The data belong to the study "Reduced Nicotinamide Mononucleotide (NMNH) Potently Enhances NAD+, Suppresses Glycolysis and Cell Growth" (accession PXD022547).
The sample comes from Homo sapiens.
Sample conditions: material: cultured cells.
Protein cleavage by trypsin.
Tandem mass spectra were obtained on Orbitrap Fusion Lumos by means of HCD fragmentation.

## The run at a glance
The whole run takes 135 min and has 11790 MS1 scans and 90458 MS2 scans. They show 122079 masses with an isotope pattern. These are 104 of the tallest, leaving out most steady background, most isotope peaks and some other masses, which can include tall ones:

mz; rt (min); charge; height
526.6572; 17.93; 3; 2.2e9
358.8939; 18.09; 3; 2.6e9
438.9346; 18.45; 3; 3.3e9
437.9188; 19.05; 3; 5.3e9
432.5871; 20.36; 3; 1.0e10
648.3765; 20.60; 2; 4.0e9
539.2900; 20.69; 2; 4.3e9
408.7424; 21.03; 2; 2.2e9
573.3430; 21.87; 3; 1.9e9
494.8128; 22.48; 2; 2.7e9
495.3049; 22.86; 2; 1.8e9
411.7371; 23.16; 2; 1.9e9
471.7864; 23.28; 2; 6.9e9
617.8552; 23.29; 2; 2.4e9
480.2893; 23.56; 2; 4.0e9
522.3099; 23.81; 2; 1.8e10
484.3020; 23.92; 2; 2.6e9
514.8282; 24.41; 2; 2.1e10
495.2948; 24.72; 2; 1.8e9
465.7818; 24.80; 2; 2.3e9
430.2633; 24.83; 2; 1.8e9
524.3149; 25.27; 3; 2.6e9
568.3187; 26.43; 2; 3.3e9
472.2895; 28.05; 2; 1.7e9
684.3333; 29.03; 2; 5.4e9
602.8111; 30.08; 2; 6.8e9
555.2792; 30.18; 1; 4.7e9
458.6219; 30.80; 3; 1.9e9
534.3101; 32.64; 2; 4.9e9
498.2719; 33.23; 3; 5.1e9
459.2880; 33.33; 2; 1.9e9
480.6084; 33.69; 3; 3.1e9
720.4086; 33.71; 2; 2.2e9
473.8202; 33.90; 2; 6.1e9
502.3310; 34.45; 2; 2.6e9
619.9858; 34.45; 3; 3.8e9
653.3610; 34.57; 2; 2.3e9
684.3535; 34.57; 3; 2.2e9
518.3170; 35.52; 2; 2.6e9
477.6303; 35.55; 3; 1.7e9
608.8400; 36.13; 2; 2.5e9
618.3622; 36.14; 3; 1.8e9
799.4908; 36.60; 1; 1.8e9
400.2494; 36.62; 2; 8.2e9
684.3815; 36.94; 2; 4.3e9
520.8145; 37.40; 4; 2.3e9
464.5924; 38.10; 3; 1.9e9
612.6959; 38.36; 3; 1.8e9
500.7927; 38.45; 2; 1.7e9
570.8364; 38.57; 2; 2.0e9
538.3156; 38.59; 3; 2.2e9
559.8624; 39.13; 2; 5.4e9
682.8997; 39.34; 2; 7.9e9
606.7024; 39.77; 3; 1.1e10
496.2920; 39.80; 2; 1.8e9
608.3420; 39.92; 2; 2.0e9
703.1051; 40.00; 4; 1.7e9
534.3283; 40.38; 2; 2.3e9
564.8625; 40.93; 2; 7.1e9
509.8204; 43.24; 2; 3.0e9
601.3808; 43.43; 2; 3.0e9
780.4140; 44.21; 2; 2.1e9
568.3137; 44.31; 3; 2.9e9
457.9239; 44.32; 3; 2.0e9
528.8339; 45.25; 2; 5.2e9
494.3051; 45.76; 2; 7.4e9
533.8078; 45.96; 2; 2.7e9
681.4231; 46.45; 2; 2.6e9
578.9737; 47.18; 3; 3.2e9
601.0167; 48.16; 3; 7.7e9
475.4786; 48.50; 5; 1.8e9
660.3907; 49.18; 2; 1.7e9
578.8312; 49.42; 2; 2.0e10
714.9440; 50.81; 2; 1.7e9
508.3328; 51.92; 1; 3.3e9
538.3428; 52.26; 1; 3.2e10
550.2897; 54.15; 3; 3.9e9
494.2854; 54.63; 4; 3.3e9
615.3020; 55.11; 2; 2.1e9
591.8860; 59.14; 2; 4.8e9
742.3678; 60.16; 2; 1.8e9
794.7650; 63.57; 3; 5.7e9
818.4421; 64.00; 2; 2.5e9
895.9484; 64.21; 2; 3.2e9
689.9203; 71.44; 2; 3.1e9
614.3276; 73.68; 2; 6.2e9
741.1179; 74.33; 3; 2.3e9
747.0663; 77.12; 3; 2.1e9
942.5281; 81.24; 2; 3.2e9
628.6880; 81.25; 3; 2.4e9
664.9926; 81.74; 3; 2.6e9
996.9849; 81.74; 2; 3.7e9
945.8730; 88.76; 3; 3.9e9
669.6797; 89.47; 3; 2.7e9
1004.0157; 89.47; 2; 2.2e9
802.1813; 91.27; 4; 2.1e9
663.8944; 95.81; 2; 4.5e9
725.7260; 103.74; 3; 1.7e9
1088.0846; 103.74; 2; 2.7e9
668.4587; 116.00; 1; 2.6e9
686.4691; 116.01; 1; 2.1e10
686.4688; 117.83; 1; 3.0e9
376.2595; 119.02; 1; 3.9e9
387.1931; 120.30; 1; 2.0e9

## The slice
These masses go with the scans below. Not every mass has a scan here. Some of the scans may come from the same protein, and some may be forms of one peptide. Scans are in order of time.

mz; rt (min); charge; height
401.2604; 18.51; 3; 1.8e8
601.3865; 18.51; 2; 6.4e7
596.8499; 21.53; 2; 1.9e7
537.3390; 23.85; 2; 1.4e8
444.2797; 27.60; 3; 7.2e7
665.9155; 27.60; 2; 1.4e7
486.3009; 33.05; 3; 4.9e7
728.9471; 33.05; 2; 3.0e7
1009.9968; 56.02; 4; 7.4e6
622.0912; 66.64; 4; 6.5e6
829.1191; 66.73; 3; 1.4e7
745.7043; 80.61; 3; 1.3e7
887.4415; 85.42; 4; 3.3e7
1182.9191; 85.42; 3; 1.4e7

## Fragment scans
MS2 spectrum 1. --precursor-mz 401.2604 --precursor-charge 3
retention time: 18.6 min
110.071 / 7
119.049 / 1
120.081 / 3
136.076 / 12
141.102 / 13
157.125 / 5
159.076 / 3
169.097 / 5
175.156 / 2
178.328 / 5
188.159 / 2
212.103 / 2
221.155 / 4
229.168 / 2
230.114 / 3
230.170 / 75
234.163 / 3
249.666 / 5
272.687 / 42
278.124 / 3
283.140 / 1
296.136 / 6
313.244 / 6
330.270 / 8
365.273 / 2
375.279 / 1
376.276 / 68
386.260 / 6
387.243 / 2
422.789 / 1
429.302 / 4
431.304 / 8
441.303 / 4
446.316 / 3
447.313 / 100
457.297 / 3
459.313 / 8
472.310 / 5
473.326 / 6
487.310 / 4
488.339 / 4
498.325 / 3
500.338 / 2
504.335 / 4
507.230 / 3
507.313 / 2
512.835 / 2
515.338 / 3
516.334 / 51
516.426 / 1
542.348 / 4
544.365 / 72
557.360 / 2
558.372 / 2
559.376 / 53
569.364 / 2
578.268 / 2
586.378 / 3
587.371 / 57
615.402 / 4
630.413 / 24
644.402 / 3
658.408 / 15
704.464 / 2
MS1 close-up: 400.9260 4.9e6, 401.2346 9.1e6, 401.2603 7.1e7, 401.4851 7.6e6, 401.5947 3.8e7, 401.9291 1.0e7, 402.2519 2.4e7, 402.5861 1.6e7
Assignment: K(+229.16)TGAAPAK(+229.16) - high, 90%
Source protein: Dihydrolipoyllysine-residue succinyltransferase component of 2-oxoglutarate dehydrogenase complex, mitochondrial (DLST, P36957)
Labelled peaks: internal-AP-28 at 141.102; internal-TG at 159.076; internal-AP at 169.097; internal-TGA-18 at 212.103; b2-18^2+ at 221.155; internal-TGA at 230.114; whole tag at 230.170; b3-18^2+ at 249.666; y3^2+ at 272.687; a1 at 330.270; y1 at 376.276; y2-18 at 429.302; b2-18 at 441.303; y2 at 447.313; b2 at 459.313; a3 at 488.339; b3-18 at 498.325; b3 at 516.334; y3 at 544.365; a4 at 559.376; b4-18 at 569.364; b4 at 587.371; y4 at 615.402; a5 at 630.413; b5 at 658.408

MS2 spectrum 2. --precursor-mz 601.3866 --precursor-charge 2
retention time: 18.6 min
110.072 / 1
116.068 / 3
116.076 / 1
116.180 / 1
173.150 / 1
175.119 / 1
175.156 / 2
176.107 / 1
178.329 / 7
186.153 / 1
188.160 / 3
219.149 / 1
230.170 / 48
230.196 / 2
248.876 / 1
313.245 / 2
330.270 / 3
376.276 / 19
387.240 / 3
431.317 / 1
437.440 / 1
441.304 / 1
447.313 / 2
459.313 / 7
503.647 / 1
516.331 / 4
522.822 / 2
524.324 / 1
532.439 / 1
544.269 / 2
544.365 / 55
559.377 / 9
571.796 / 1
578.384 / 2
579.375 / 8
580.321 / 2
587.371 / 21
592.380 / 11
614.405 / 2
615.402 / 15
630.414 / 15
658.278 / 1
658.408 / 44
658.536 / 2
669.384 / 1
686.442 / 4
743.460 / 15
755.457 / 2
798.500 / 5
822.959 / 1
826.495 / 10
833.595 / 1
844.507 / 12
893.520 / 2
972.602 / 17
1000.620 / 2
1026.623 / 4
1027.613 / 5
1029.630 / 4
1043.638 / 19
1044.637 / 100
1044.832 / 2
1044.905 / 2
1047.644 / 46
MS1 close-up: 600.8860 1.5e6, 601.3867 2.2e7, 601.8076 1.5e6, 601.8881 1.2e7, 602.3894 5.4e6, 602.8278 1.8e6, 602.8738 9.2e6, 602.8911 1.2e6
The same neutral mass as scan 1, in a different charge state and at about the same time. The peaks in common include scan 1's b2, b3, b4, b5, y1, y2, y3 and y4.
Assignment: K(+229.16)TGAAPAK(+229.16) - high, 90% or (+229.16)-KTGAAPAK(+229.16) - very low, 5%
Too few site-determining ions to place the modification firmly.
Source protein: Dihydrolipoyllysine-residue succinyltransferase component of 2-oxoglutarate dehydrogenase complex, mitochondrial (DLST, P36957)
Labelled peaks for the leading candidate: whole tag at 230.170; a1 at 330.270; y1 at 376.276; a2 at 431.317; b2-18 at 441.304; y2 at 447.313; b2 at 459.313; b3 at 516.331; y3 at 544.365; a4 at 559.377; b4 at 587.371; precursor-18^2+ at 592.380; y4 at 615.402; a5 at 630.414; b5 at 658.408; y5 at 686.442; y6 at 743.460; b6 at 755.457; a7 at 798.500; b7 at 826.495; y7 at 844.507

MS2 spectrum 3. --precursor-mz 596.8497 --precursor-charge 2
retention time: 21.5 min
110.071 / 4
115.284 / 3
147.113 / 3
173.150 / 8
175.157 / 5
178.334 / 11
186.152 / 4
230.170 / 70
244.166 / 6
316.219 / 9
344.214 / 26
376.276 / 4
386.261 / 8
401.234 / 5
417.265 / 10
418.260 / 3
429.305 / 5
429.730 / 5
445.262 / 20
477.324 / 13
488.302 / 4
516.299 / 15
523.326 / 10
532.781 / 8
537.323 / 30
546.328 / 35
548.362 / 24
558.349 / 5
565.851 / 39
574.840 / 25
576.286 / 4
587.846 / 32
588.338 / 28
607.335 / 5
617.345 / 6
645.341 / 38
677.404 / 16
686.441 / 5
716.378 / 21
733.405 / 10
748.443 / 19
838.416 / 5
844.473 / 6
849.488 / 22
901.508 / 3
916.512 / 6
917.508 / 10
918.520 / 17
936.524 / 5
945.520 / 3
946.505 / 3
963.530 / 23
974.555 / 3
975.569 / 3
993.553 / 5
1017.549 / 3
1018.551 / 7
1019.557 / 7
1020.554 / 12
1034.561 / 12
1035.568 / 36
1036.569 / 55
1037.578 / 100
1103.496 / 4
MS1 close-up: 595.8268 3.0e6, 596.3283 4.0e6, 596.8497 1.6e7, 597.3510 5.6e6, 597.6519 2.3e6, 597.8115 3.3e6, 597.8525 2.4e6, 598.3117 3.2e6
Assignment: (+229.16)-NTAEAK(+229.16)T - very high, 99%
Source protein: Nicotinamide/nicotinic acid mononucleotide adenylyltransferase 1 (NMNAT1, Q9HAN9)
Labelled peaks: whole tag at 230.170; a1 at 316.219; b1 at 344.214; a2 at 417.265; b2 at 445.262; y2 at 477.324; a3 at 488.302; b3 at 516.299; b6^2+ at 537.323; y3 at 548.362; internal-EAK(+229.16) at 558.349; precursor-18^2+ at 587.846; precursor-17^2+ at 588.338; a4 at 617.345; b4 at 645.341; y4 at 677.404; b5 at 716.378; y5 at 748.443; y6 at 849.488

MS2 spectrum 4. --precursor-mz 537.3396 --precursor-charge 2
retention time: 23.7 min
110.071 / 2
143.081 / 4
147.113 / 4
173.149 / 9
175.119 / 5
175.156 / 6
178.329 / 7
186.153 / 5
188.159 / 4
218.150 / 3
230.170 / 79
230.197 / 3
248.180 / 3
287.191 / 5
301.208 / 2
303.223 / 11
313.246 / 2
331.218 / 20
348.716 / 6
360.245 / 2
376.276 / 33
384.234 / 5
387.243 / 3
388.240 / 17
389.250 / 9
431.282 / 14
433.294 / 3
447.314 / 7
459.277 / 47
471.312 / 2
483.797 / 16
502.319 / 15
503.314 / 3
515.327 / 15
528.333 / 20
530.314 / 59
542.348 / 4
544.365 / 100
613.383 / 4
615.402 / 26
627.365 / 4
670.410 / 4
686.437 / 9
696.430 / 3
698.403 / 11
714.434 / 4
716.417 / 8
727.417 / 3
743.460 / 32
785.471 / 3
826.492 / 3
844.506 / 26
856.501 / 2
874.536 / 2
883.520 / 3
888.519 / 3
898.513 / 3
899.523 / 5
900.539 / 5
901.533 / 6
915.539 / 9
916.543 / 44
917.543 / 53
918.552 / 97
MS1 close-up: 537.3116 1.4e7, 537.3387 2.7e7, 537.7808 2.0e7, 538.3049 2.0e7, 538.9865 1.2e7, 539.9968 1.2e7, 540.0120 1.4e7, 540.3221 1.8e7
Compared with scan 2, the neutral mass is about 128.09 Da lighter. Recurring here: scan 2's y1, y2, y3, y4, y5 and y6. Shifted by that mass: scan 2's b2 to 331.218 (b1 here), b3 to 388.240 (b2 here), b4 to 459.277 (b3 here), b5 to 530.314 (b4 here), b6 to 627.365 (b5 here).
Assignment: (+229.16)-TGAAPAK(+229.16) - very high, 99%
Source protein: Dihydrolipoyllysine-residue succinyltransferase component of 2-oxoglutarate dehydrogenase complex, mitochondrial (DLST, P36957)
Labelled peaks: internal-AA at 143.081; whole tag at 230.170; a1 at 303.223; b1 at 331.218; a2 at 360.245; y1 at 376.276; b2 at 388.240; a3 at 431.282; y2 at 447.314; b3 at 459.277; a4 at 502.319; precursor-18^2+ at 528.333; b4 at 530.314; y3 at 544.365; y4 at 615.402; b5 at 627.365; a6 at 670.410; y5 at 686.437; b6 at 698.403; y6 at 743.460

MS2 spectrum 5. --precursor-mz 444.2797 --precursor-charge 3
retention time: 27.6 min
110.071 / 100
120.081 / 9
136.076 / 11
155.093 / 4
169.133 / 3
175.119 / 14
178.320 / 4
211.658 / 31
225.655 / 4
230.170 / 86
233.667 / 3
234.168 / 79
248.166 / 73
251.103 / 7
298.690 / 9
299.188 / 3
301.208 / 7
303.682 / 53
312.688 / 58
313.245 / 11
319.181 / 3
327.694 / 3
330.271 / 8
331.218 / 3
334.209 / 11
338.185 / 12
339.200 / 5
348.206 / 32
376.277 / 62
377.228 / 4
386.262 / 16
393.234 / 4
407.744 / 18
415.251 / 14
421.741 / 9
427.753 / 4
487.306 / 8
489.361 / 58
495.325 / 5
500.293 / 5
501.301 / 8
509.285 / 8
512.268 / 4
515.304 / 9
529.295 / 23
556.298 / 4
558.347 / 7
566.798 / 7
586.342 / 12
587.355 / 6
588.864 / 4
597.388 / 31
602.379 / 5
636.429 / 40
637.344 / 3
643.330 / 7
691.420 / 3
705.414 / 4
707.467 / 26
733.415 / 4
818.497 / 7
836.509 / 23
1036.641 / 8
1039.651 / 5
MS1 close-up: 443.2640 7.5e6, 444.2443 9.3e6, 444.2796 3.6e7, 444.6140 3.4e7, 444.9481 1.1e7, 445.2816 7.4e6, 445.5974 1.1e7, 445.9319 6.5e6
Assignment: HK(+229.16)EAFLK(+229.16) - very high, 99%
Source protein: Dihydrolipoyllysine-residue succinyltransferase component of 2-oxoglutarate dehydrogenase complex, mitochondrial (DLST, P36957)
Labelled peaks: imm(H) at 110.071; imm(F) at 120.081; whole tag at 230.170; b2^2+ at 248.166; b3-18^2+ at 303.682; b3^2+ at 312.688; b4-18^2+ at 339.200; b4^2+ at 348.206; y1 at 376.277; b5^2+ at 421.741; internal-K(+229.16)E at 487.306; y2 at 489.361; b2 at 495.325; internal-K(+229.16)EA at 558.347; y6^2+ at 597.388; y3 at 636.429; internal-K(+229.16)EAF at 705.414; y4 at 707.467; y5-18 at 818.497; y5 at 836.509

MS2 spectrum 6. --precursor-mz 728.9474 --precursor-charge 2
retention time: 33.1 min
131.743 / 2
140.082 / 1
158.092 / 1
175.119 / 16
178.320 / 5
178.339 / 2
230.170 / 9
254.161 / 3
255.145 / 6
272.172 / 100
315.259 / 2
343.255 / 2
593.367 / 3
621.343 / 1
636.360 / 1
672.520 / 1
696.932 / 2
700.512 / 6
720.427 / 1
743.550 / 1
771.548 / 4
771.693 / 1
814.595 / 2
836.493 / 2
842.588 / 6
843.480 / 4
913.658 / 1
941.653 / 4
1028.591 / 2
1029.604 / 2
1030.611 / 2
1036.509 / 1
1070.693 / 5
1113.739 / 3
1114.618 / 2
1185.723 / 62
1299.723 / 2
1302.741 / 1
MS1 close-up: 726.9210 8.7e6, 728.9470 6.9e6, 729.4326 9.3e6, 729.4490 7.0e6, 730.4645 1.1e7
Assignment: (+229.16)-IK(+229.16)AAVEDPR - very high, 99%
Source protein: Dihydrolipoyllysine-residue succinyltransferase component of 2-oxoglutarate dehydrogenase complex, mitochondrial (DLST, P36957)
Labelled peaks: y1-17 at 158.092; y1 at 175.119; whole tag at 230.170; y2-18 at 254.161; y2-17 at 255.145; y2 at 272.172; a1 at 315.259; b1 at 343.255; b7^2+ at 593.367; a2 at 672.520; b2 at 700.512; a3 at 743.550; b3 at 771.548; a4 at 814.595; b4 at 842.588; a5 at 913.658; b5 at 941.653; b6 at 1070.693; b7 at 1185.723

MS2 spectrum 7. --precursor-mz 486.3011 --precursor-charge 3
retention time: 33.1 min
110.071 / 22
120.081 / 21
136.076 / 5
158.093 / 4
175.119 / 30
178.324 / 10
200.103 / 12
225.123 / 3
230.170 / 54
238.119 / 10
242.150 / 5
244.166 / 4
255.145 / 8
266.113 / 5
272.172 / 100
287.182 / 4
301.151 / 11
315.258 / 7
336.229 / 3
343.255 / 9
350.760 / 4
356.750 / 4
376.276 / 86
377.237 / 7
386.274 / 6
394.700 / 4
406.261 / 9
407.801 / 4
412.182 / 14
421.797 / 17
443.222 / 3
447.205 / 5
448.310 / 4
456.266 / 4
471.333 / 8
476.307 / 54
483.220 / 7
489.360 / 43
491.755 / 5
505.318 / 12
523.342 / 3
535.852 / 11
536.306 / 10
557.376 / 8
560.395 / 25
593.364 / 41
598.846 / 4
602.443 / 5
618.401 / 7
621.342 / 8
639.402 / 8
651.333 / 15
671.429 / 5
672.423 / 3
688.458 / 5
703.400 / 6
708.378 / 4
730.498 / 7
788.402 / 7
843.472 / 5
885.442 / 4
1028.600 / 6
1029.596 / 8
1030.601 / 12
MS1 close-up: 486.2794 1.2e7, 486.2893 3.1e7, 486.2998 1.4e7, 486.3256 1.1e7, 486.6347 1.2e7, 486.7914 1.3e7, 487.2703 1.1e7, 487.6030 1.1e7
Same neutral mass as scan 6, at another charge and at about the same time. The peaks in common include that scan's b1, b7^2+, y1 and y2.
Assignment: (+229.16)-IK(+229.16)AAVEDPR - very high, 99%
Source protein: Dihydrolipoyllysine-residue succinyltransferase component of 2-oxoglutarate dehydrogenase complex, mitochondrial (DLST, P36957)
Labelled peaks: y1-17 at 158.093; y1 at 175.119; whole tag at 230.170; internal-AAV at 242.150; y2-17 at 255.145; y2 at 272.172; a1 at 315.258; b1 at 343.255; b2^2+ at 350.760; b4^2+ at 421.797; b5^2+ at 471.333; b6^2+ at 535.852; b7^2+ at 593.364

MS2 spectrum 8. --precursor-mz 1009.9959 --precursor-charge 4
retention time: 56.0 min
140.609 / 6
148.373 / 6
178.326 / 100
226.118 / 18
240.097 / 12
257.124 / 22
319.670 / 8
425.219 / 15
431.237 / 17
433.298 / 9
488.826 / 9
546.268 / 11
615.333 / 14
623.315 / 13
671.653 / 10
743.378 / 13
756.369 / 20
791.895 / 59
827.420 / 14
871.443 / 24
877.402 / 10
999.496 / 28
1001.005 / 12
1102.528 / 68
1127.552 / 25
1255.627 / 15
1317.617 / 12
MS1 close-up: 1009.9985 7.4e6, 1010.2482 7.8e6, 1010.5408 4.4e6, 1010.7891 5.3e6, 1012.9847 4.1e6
Assignment: (+229.16)-QEQQQQQQQQAAAVAAAATPQAQSSQPQSMLDQQR - high, 90%
Source protein: Bromodomain-containing protein 4 (BRD4, O60885)
Labelled peaks: y3 at 431.237; y4 at 546.268; b3 at 615.333; b4 at 743.378; b5 at 871.443; b6 at 999.496; y9 at 1102.528; b7 at 1127.552; b8 at 1255.627; y11 at 1317.617

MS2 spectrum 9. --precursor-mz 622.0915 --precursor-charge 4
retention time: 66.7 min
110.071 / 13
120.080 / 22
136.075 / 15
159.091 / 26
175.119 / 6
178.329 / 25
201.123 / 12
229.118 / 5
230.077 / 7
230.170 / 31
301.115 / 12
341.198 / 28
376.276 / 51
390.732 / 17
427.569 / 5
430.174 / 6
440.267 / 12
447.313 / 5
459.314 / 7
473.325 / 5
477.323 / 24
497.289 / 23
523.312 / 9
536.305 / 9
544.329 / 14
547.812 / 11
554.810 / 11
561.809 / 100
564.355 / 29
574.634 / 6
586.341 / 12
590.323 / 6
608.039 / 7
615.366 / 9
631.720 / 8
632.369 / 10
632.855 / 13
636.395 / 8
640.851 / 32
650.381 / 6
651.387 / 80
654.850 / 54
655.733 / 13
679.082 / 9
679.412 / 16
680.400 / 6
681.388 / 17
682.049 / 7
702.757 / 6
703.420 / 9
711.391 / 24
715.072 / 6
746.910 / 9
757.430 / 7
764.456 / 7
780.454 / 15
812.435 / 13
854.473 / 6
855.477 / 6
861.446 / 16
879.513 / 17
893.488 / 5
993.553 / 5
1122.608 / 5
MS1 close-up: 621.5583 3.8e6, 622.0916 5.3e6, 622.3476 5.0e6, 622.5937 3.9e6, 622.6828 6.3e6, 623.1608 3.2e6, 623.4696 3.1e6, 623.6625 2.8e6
Assignment: (+229.16)-SNIHVVNEWIANDISSTK(+229.16) - very high, 99%
Source protein: Nicotinamide/nicotinic acid mononucleotide adenylyltransferase 1 (NMNAT1, Q9HAN9)
Labelled peaks: imm(H) at 110.071; imm(W) at 159.091; internal-IS at 201.123; internal-DI at 229.118; internal-ND at 230.077; whole tag at 230.170; internal-AND at 301.115; b4^2+ at 341.198; y1 at 376.276; b5^2+ at 390.732; internal-NEW at 430.174; b6^2+ at 440.267; y2-18 at 459.314; y2 at 477.323; b7^2+ at 497.289; b3 at 544.329; b8^2+ at 561.809; y3 at 564.355; y4 at 651.387; b9^2+ at 654.850; b4 at 681.388; b10^2+ at 711.391; b11^2+ at 746.910; b5 at 780.454; b13^2+ at 861.446; b8 at 1122.608

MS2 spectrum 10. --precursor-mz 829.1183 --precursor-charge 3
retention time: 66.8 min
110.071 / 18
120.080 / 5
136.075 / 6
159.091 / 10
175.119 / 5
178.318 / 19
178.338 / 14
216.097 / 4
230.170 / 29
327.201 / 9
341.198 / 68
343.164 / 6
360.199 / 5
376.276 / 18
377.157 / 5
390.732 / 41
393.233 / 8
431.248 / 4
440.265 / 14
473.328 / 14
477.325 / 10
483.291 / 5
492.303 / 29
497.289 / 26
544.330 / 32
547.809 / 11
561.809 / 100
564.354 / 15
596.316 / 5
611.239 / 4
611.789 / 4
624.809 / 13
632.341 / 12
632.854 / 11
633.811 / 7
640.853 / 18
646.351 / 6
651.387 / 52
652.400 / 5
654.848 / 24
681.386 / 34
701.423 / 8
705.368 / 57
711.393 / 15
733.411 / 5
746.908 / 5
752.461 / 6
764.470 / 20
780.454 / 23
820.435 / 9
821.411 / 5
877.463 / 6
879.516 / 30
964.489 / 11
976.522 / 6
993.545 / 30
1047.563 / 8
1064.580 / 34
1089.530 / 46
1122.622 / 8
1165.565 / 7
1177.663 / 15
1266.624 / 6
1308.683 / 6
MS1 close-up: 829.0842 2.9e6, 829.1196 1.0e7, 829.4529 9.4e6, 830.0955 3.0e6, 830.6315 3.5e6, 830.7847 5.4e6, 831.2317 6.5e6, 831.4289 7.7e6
The same neutral mass as scan 9, in a different charge state and at about the same time. The peaks in common include that scan's b8^2+, b9^2+, b10^2+, b11^2+, y1, y2, y3 and y4.
Assignment: (+229.16)-SNIHVVNEWIANDISSTK(+229.16) - very high, 99%
Source protein: Nicotinamide/nicotinic acid mononucleotide adenylyltransferase 1 (NMNAT1, Q9HAN9)
Labelled peaks: imm(H) at 110.071; imm(W) at 159.091; whole tag at 230.170; b4^2+ at 341.198; internal-VNE at 343.164; y1 at 376.276; b5^2+ at 390.732; b2 at 431.248; b6^2+ at 440.265; y2 at 477.325; b7^2+ at 497.289; b3 at 544.330; b8^2+ at 561.809; y3 at 564.354; y4 at 651.387; b9^2+ at 654.848; b4 at 681.386; b10^2+ at 711.393; b11^2+ at 746.908; a5 at 752.461; y5 at 764.470; b5 at 780.454; b6 at 879.516; y7 at 993.545; y8-17 at 1047.563; y8 at 1064.580; b8 at 1122.622; y9 at 1177.663; b9 at 1308.683

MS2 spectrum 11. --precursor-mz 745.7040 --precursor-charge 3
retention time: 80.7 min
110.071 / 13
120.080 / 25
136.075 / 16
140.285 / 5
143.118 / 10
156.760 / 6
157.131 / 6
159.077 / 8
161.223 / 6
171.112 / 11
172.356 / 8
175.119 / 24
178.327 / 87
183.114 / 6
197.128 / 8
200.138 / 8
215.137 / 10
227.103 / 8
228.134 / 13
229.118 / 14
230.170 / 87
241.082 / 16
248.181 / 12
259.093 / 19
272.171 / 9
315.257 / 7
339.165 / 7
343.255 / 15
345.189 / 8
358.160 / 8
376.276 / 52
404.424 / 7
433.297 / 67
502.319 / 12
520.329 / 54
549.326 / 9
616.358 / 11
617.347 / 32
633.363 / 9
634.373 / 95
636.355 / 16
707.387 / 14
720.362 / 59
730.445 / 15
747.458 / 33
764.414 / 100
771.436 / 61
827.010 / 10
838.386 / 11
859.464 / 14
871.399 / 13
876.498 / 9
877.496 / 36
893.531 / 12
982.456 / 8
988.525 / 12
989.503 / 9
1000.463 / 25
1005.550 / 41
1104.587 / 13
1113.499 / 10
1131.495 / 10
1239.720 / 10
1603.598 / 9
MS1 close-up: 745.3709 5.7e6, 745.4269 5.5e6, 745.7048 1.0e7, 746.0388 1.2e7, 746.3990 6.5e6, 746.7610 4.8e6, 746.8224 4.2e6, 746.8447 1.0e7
Assignment: VAGTGEGGLEEMVEELNSGK(+229.16) - very high, 99%
Source protein: Drebrin-like protein (DBNL, Q9UJU6)
Labelled peaks: a2 at 143.118; b2 at 171.112; a3 at 200.138; b3 at 228.134; whole tag at 230.170; internal-VEE at 358.160; y1 at 376.276; y2 at 433.297; y3-18 at 502.319; y3 at 520.329; y4-18 at 616.358; y4-17 at 617.347; y4 at 634.373; y5 at 747.458; y6-17 at 859.464; y6 at 876.498; b11-18 at 982.456; y7-17 at 988.525; b11 at 1000.463; y7 at 1005.550; b12-18 at 1113.499; b12 at 1131.495

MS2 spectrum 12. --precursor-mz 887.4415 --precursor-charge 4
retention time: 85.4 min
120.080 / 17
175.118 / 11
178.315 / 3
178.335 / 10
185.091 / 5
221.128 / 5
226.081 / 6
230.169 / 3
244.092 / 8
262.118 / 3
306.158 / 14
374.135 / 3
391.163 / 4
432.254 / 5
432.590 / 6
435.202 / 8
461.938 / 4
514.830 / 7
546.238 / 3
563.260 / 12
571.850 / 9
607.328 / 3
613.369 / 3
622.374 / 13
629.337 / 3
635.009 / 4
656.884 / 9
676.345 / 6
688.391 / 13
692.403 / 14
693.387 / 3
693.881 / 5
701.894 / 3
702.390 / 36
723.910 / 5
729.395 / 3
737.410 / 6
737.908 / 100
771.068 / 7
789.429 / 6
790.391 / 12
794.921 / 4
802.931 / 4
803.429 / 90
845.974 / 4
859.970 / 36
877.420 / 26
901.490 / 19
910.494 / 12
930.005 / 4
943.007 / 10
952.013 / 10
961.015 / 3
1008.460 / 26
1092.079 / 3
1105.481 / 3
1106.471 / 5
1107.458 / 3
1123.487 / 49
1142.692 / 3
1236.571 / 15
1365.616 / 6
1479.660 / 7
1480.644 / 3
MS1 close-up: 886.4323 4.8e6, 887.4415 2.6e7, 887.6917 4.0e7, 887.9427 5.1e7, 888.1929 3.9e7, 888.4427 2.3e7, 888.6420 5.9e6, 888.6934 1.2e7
Assignment: (+229.16)-LK(+229.16)EAQNTC(+57.02)AMLTTFNEIDMSNIQEMR - very high, 99%
Source protein: Dihydrolipoyllysine-residue succinyltransferase component of 2-oxoglutarate dehydrogenase complex, mitochondrial (DLST, P36957)
Labelled peaks: imm(F) at 120.080; y1 at 175.118; internal-NE-18 at 226.081; whole tag at 230.169; internal-NE at 244.092; internal-FN at 262.118; y2 at 306.158; internal-FNE at 391.163; y3 at 435.202; b5^2+ at 514.830; y4-17 at 546.238; y4 at 563.260; b6^2+ at 571.850; b7-18^2+ at 613.369; b7^2+ at 622.374; y5 at 676.345; b8-18^2+ at 693.387; b8-17^2+ at 693.881; b8^2+ at 702.390; b9-17^2+ at 729.395; b9^2+ at 737.908; y6 at 790.391; b10-17^2+ at 794.921; b10^2+ at 803.429; b11^2+ at 859.970; y7 at 877.420; b12-18^2+ at 901.490; b12^2+ at 910.494; b13-18^2+ at 952.013; b13^2+ at 961.015; y8 at 1008.460; y9-18 at 1105.481; y9-17 at 1106.471; y9 at 1123.487; b6 at 1142.692; y10 at 1236.571; y11 at 1365.616; y12 at 1479.660

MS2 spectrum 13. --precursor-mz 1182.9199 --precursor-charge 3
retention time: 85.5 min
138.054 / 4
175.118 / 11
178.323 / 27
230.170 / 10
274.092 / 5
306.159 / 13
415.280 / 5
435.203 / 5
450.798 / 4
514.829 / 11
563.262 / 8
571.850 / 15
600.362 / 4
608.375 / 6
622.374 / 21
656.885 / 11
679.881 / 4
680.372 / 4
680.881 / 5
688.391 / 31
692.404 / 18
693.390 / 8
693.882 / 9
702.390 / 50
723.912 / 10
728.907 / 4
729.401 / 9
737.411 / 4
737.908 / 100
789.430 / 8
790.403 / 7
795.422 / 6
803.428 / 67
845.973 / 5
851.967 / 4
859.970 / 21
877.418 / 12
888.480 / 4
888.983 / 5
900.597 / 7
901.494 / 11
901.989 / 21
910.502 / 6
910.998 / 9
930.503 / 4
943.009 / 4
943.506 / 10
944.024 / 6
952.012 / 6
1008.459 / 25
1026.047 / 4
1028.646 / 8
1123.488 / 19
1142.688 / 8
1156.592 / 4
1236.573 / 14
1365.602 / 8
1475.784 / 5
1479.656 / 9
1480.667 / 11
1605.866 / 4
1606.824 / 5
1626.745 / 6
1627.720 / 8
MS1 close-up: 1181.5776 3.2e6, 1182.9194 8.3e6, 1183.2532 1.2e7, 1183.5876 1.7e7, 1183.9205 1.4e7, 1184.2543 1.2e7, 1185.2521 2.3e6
Same neutral mass as scan 12, in a different charge state and at about the same time. Recurring here: that scan's y3, y4, y7, y8, y9, y10, y11 and y12.
Assignment: (+229.16)-LK(+229.16)EAQNTC(+57.02)AMLTTFNEIDMSNIQEMR - very high, 99%
Source protein: Dihydrolipoyllysine-residue succinyltransferase component of 2-oxoglutarate dehydrogenase complex, mitochondrial (DLST, P36957)
Labelled peaks: y1 at 175.118; whole tag at 230.170; y2 at 306.159; b3^2+ at 415.280; y3 at 435.203; b4^2+ at 450.798; b5^2+ at 514.829; y4 at 563.262; b6^2+ at 571.850; b7^2+ at 622.374; b8-18^2+ at 693.390; b8-17^2+ at 693.882; b8^2+ at 702.390; b9-18^2+ at 728.907; b9-17^2+ at 729.401; b9^2+ at 737.908; b10^2+ at 803.428; b11^2+ at 859.970; y7 at 877.418; b4 at 900.597; b12-18^2+ at 901.494; b12-17^2+ at 901.989; b12^2+ at 910.502; b12^2+ isotope at 910.998; b13-18^2+ at 952.012; y8 at 1008.459; b14-17^2+ at 1026.047; b5 at 1028.646; y9 at 1123.488; b6 at 1142.688; y10 at 1236.573; y11 at 1365.602; y12 at 1479.656; y12 isotope at 1480.667; b10 at 1605.866; y13 at 1626.745

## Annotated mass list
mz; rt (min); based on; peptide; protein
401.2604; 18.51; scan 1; K(+229.16)TGAAPAK(+229.16); DLST
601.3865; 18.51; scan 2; K(+229.16)TGAAPAK(+229.16) (site uncertain); DLST
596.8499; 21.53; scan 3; (+229.16)-NTAEAK(+229.16)T; NMNAT1
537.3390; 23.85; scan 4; (+229.16)-TGAAPAK(+229.16); DLST
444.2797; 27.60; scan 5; HK(+229.16)EAFLK(+229.16); DLST
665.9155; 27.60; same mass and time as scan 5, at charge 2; HK(+229.16)EAFLK(+229.16); DLST
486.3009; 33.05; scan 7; (+229.16)-IK(+229.16)AAVEDPR; DLST
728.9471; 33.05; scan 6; (+229.16)-IK(+229.16)AAVEDPR; DLST
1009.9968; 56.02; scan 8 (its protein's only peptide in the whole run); (+229.16)-QEQQQQQQQQAAAVAAAATPQAQSSQPQSMLDQQR; BRD4 (rests on one peptide)
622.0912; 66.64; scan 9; (+229.16)-SNIHVVNEWIANDISSTK(+229.16); NMNAT1
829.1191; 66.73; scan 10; (+229.16)-SNIHVVNEWIANDISSTK(+229.16); NMNAT1
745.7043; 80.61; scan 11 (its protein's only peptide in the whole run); VAGTGEGGLEEMVEELNSGK(+229.16); DBNL (rests on one peptide)
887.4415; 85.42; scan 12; (+229.16)-LK(+229.16)EAQNTC(+57.02)AMLTTFNEIDMSNIQEMR; DLST
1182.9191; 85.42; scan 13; (+229.16)-LK(+229.16)EAQNTC(+57.02)AMLTTFNEIDMSNIQEMR; DLST

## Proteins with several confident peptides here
- Scans 1, 2, 4, 5, 6, 7, 12 and 13: 5 peptides of Dihydrolipoyllysine-residue succinyltransferase component of 2-oxoglutarate dehydrogenase complex, mitochondrial (DLST, P36957). These scans cover residues 145-152, 238-263, 266-272 and 439-447 of its 453 residues.
- Scans 3, 9 and 10: 2 peptides of Nicotinamide/nicotinic acid mononucleotide adenylyltransferase 1 (NMNAT1, Q9HAN9). These scans cover residues 208-225 and 273-279 of its 279 residues.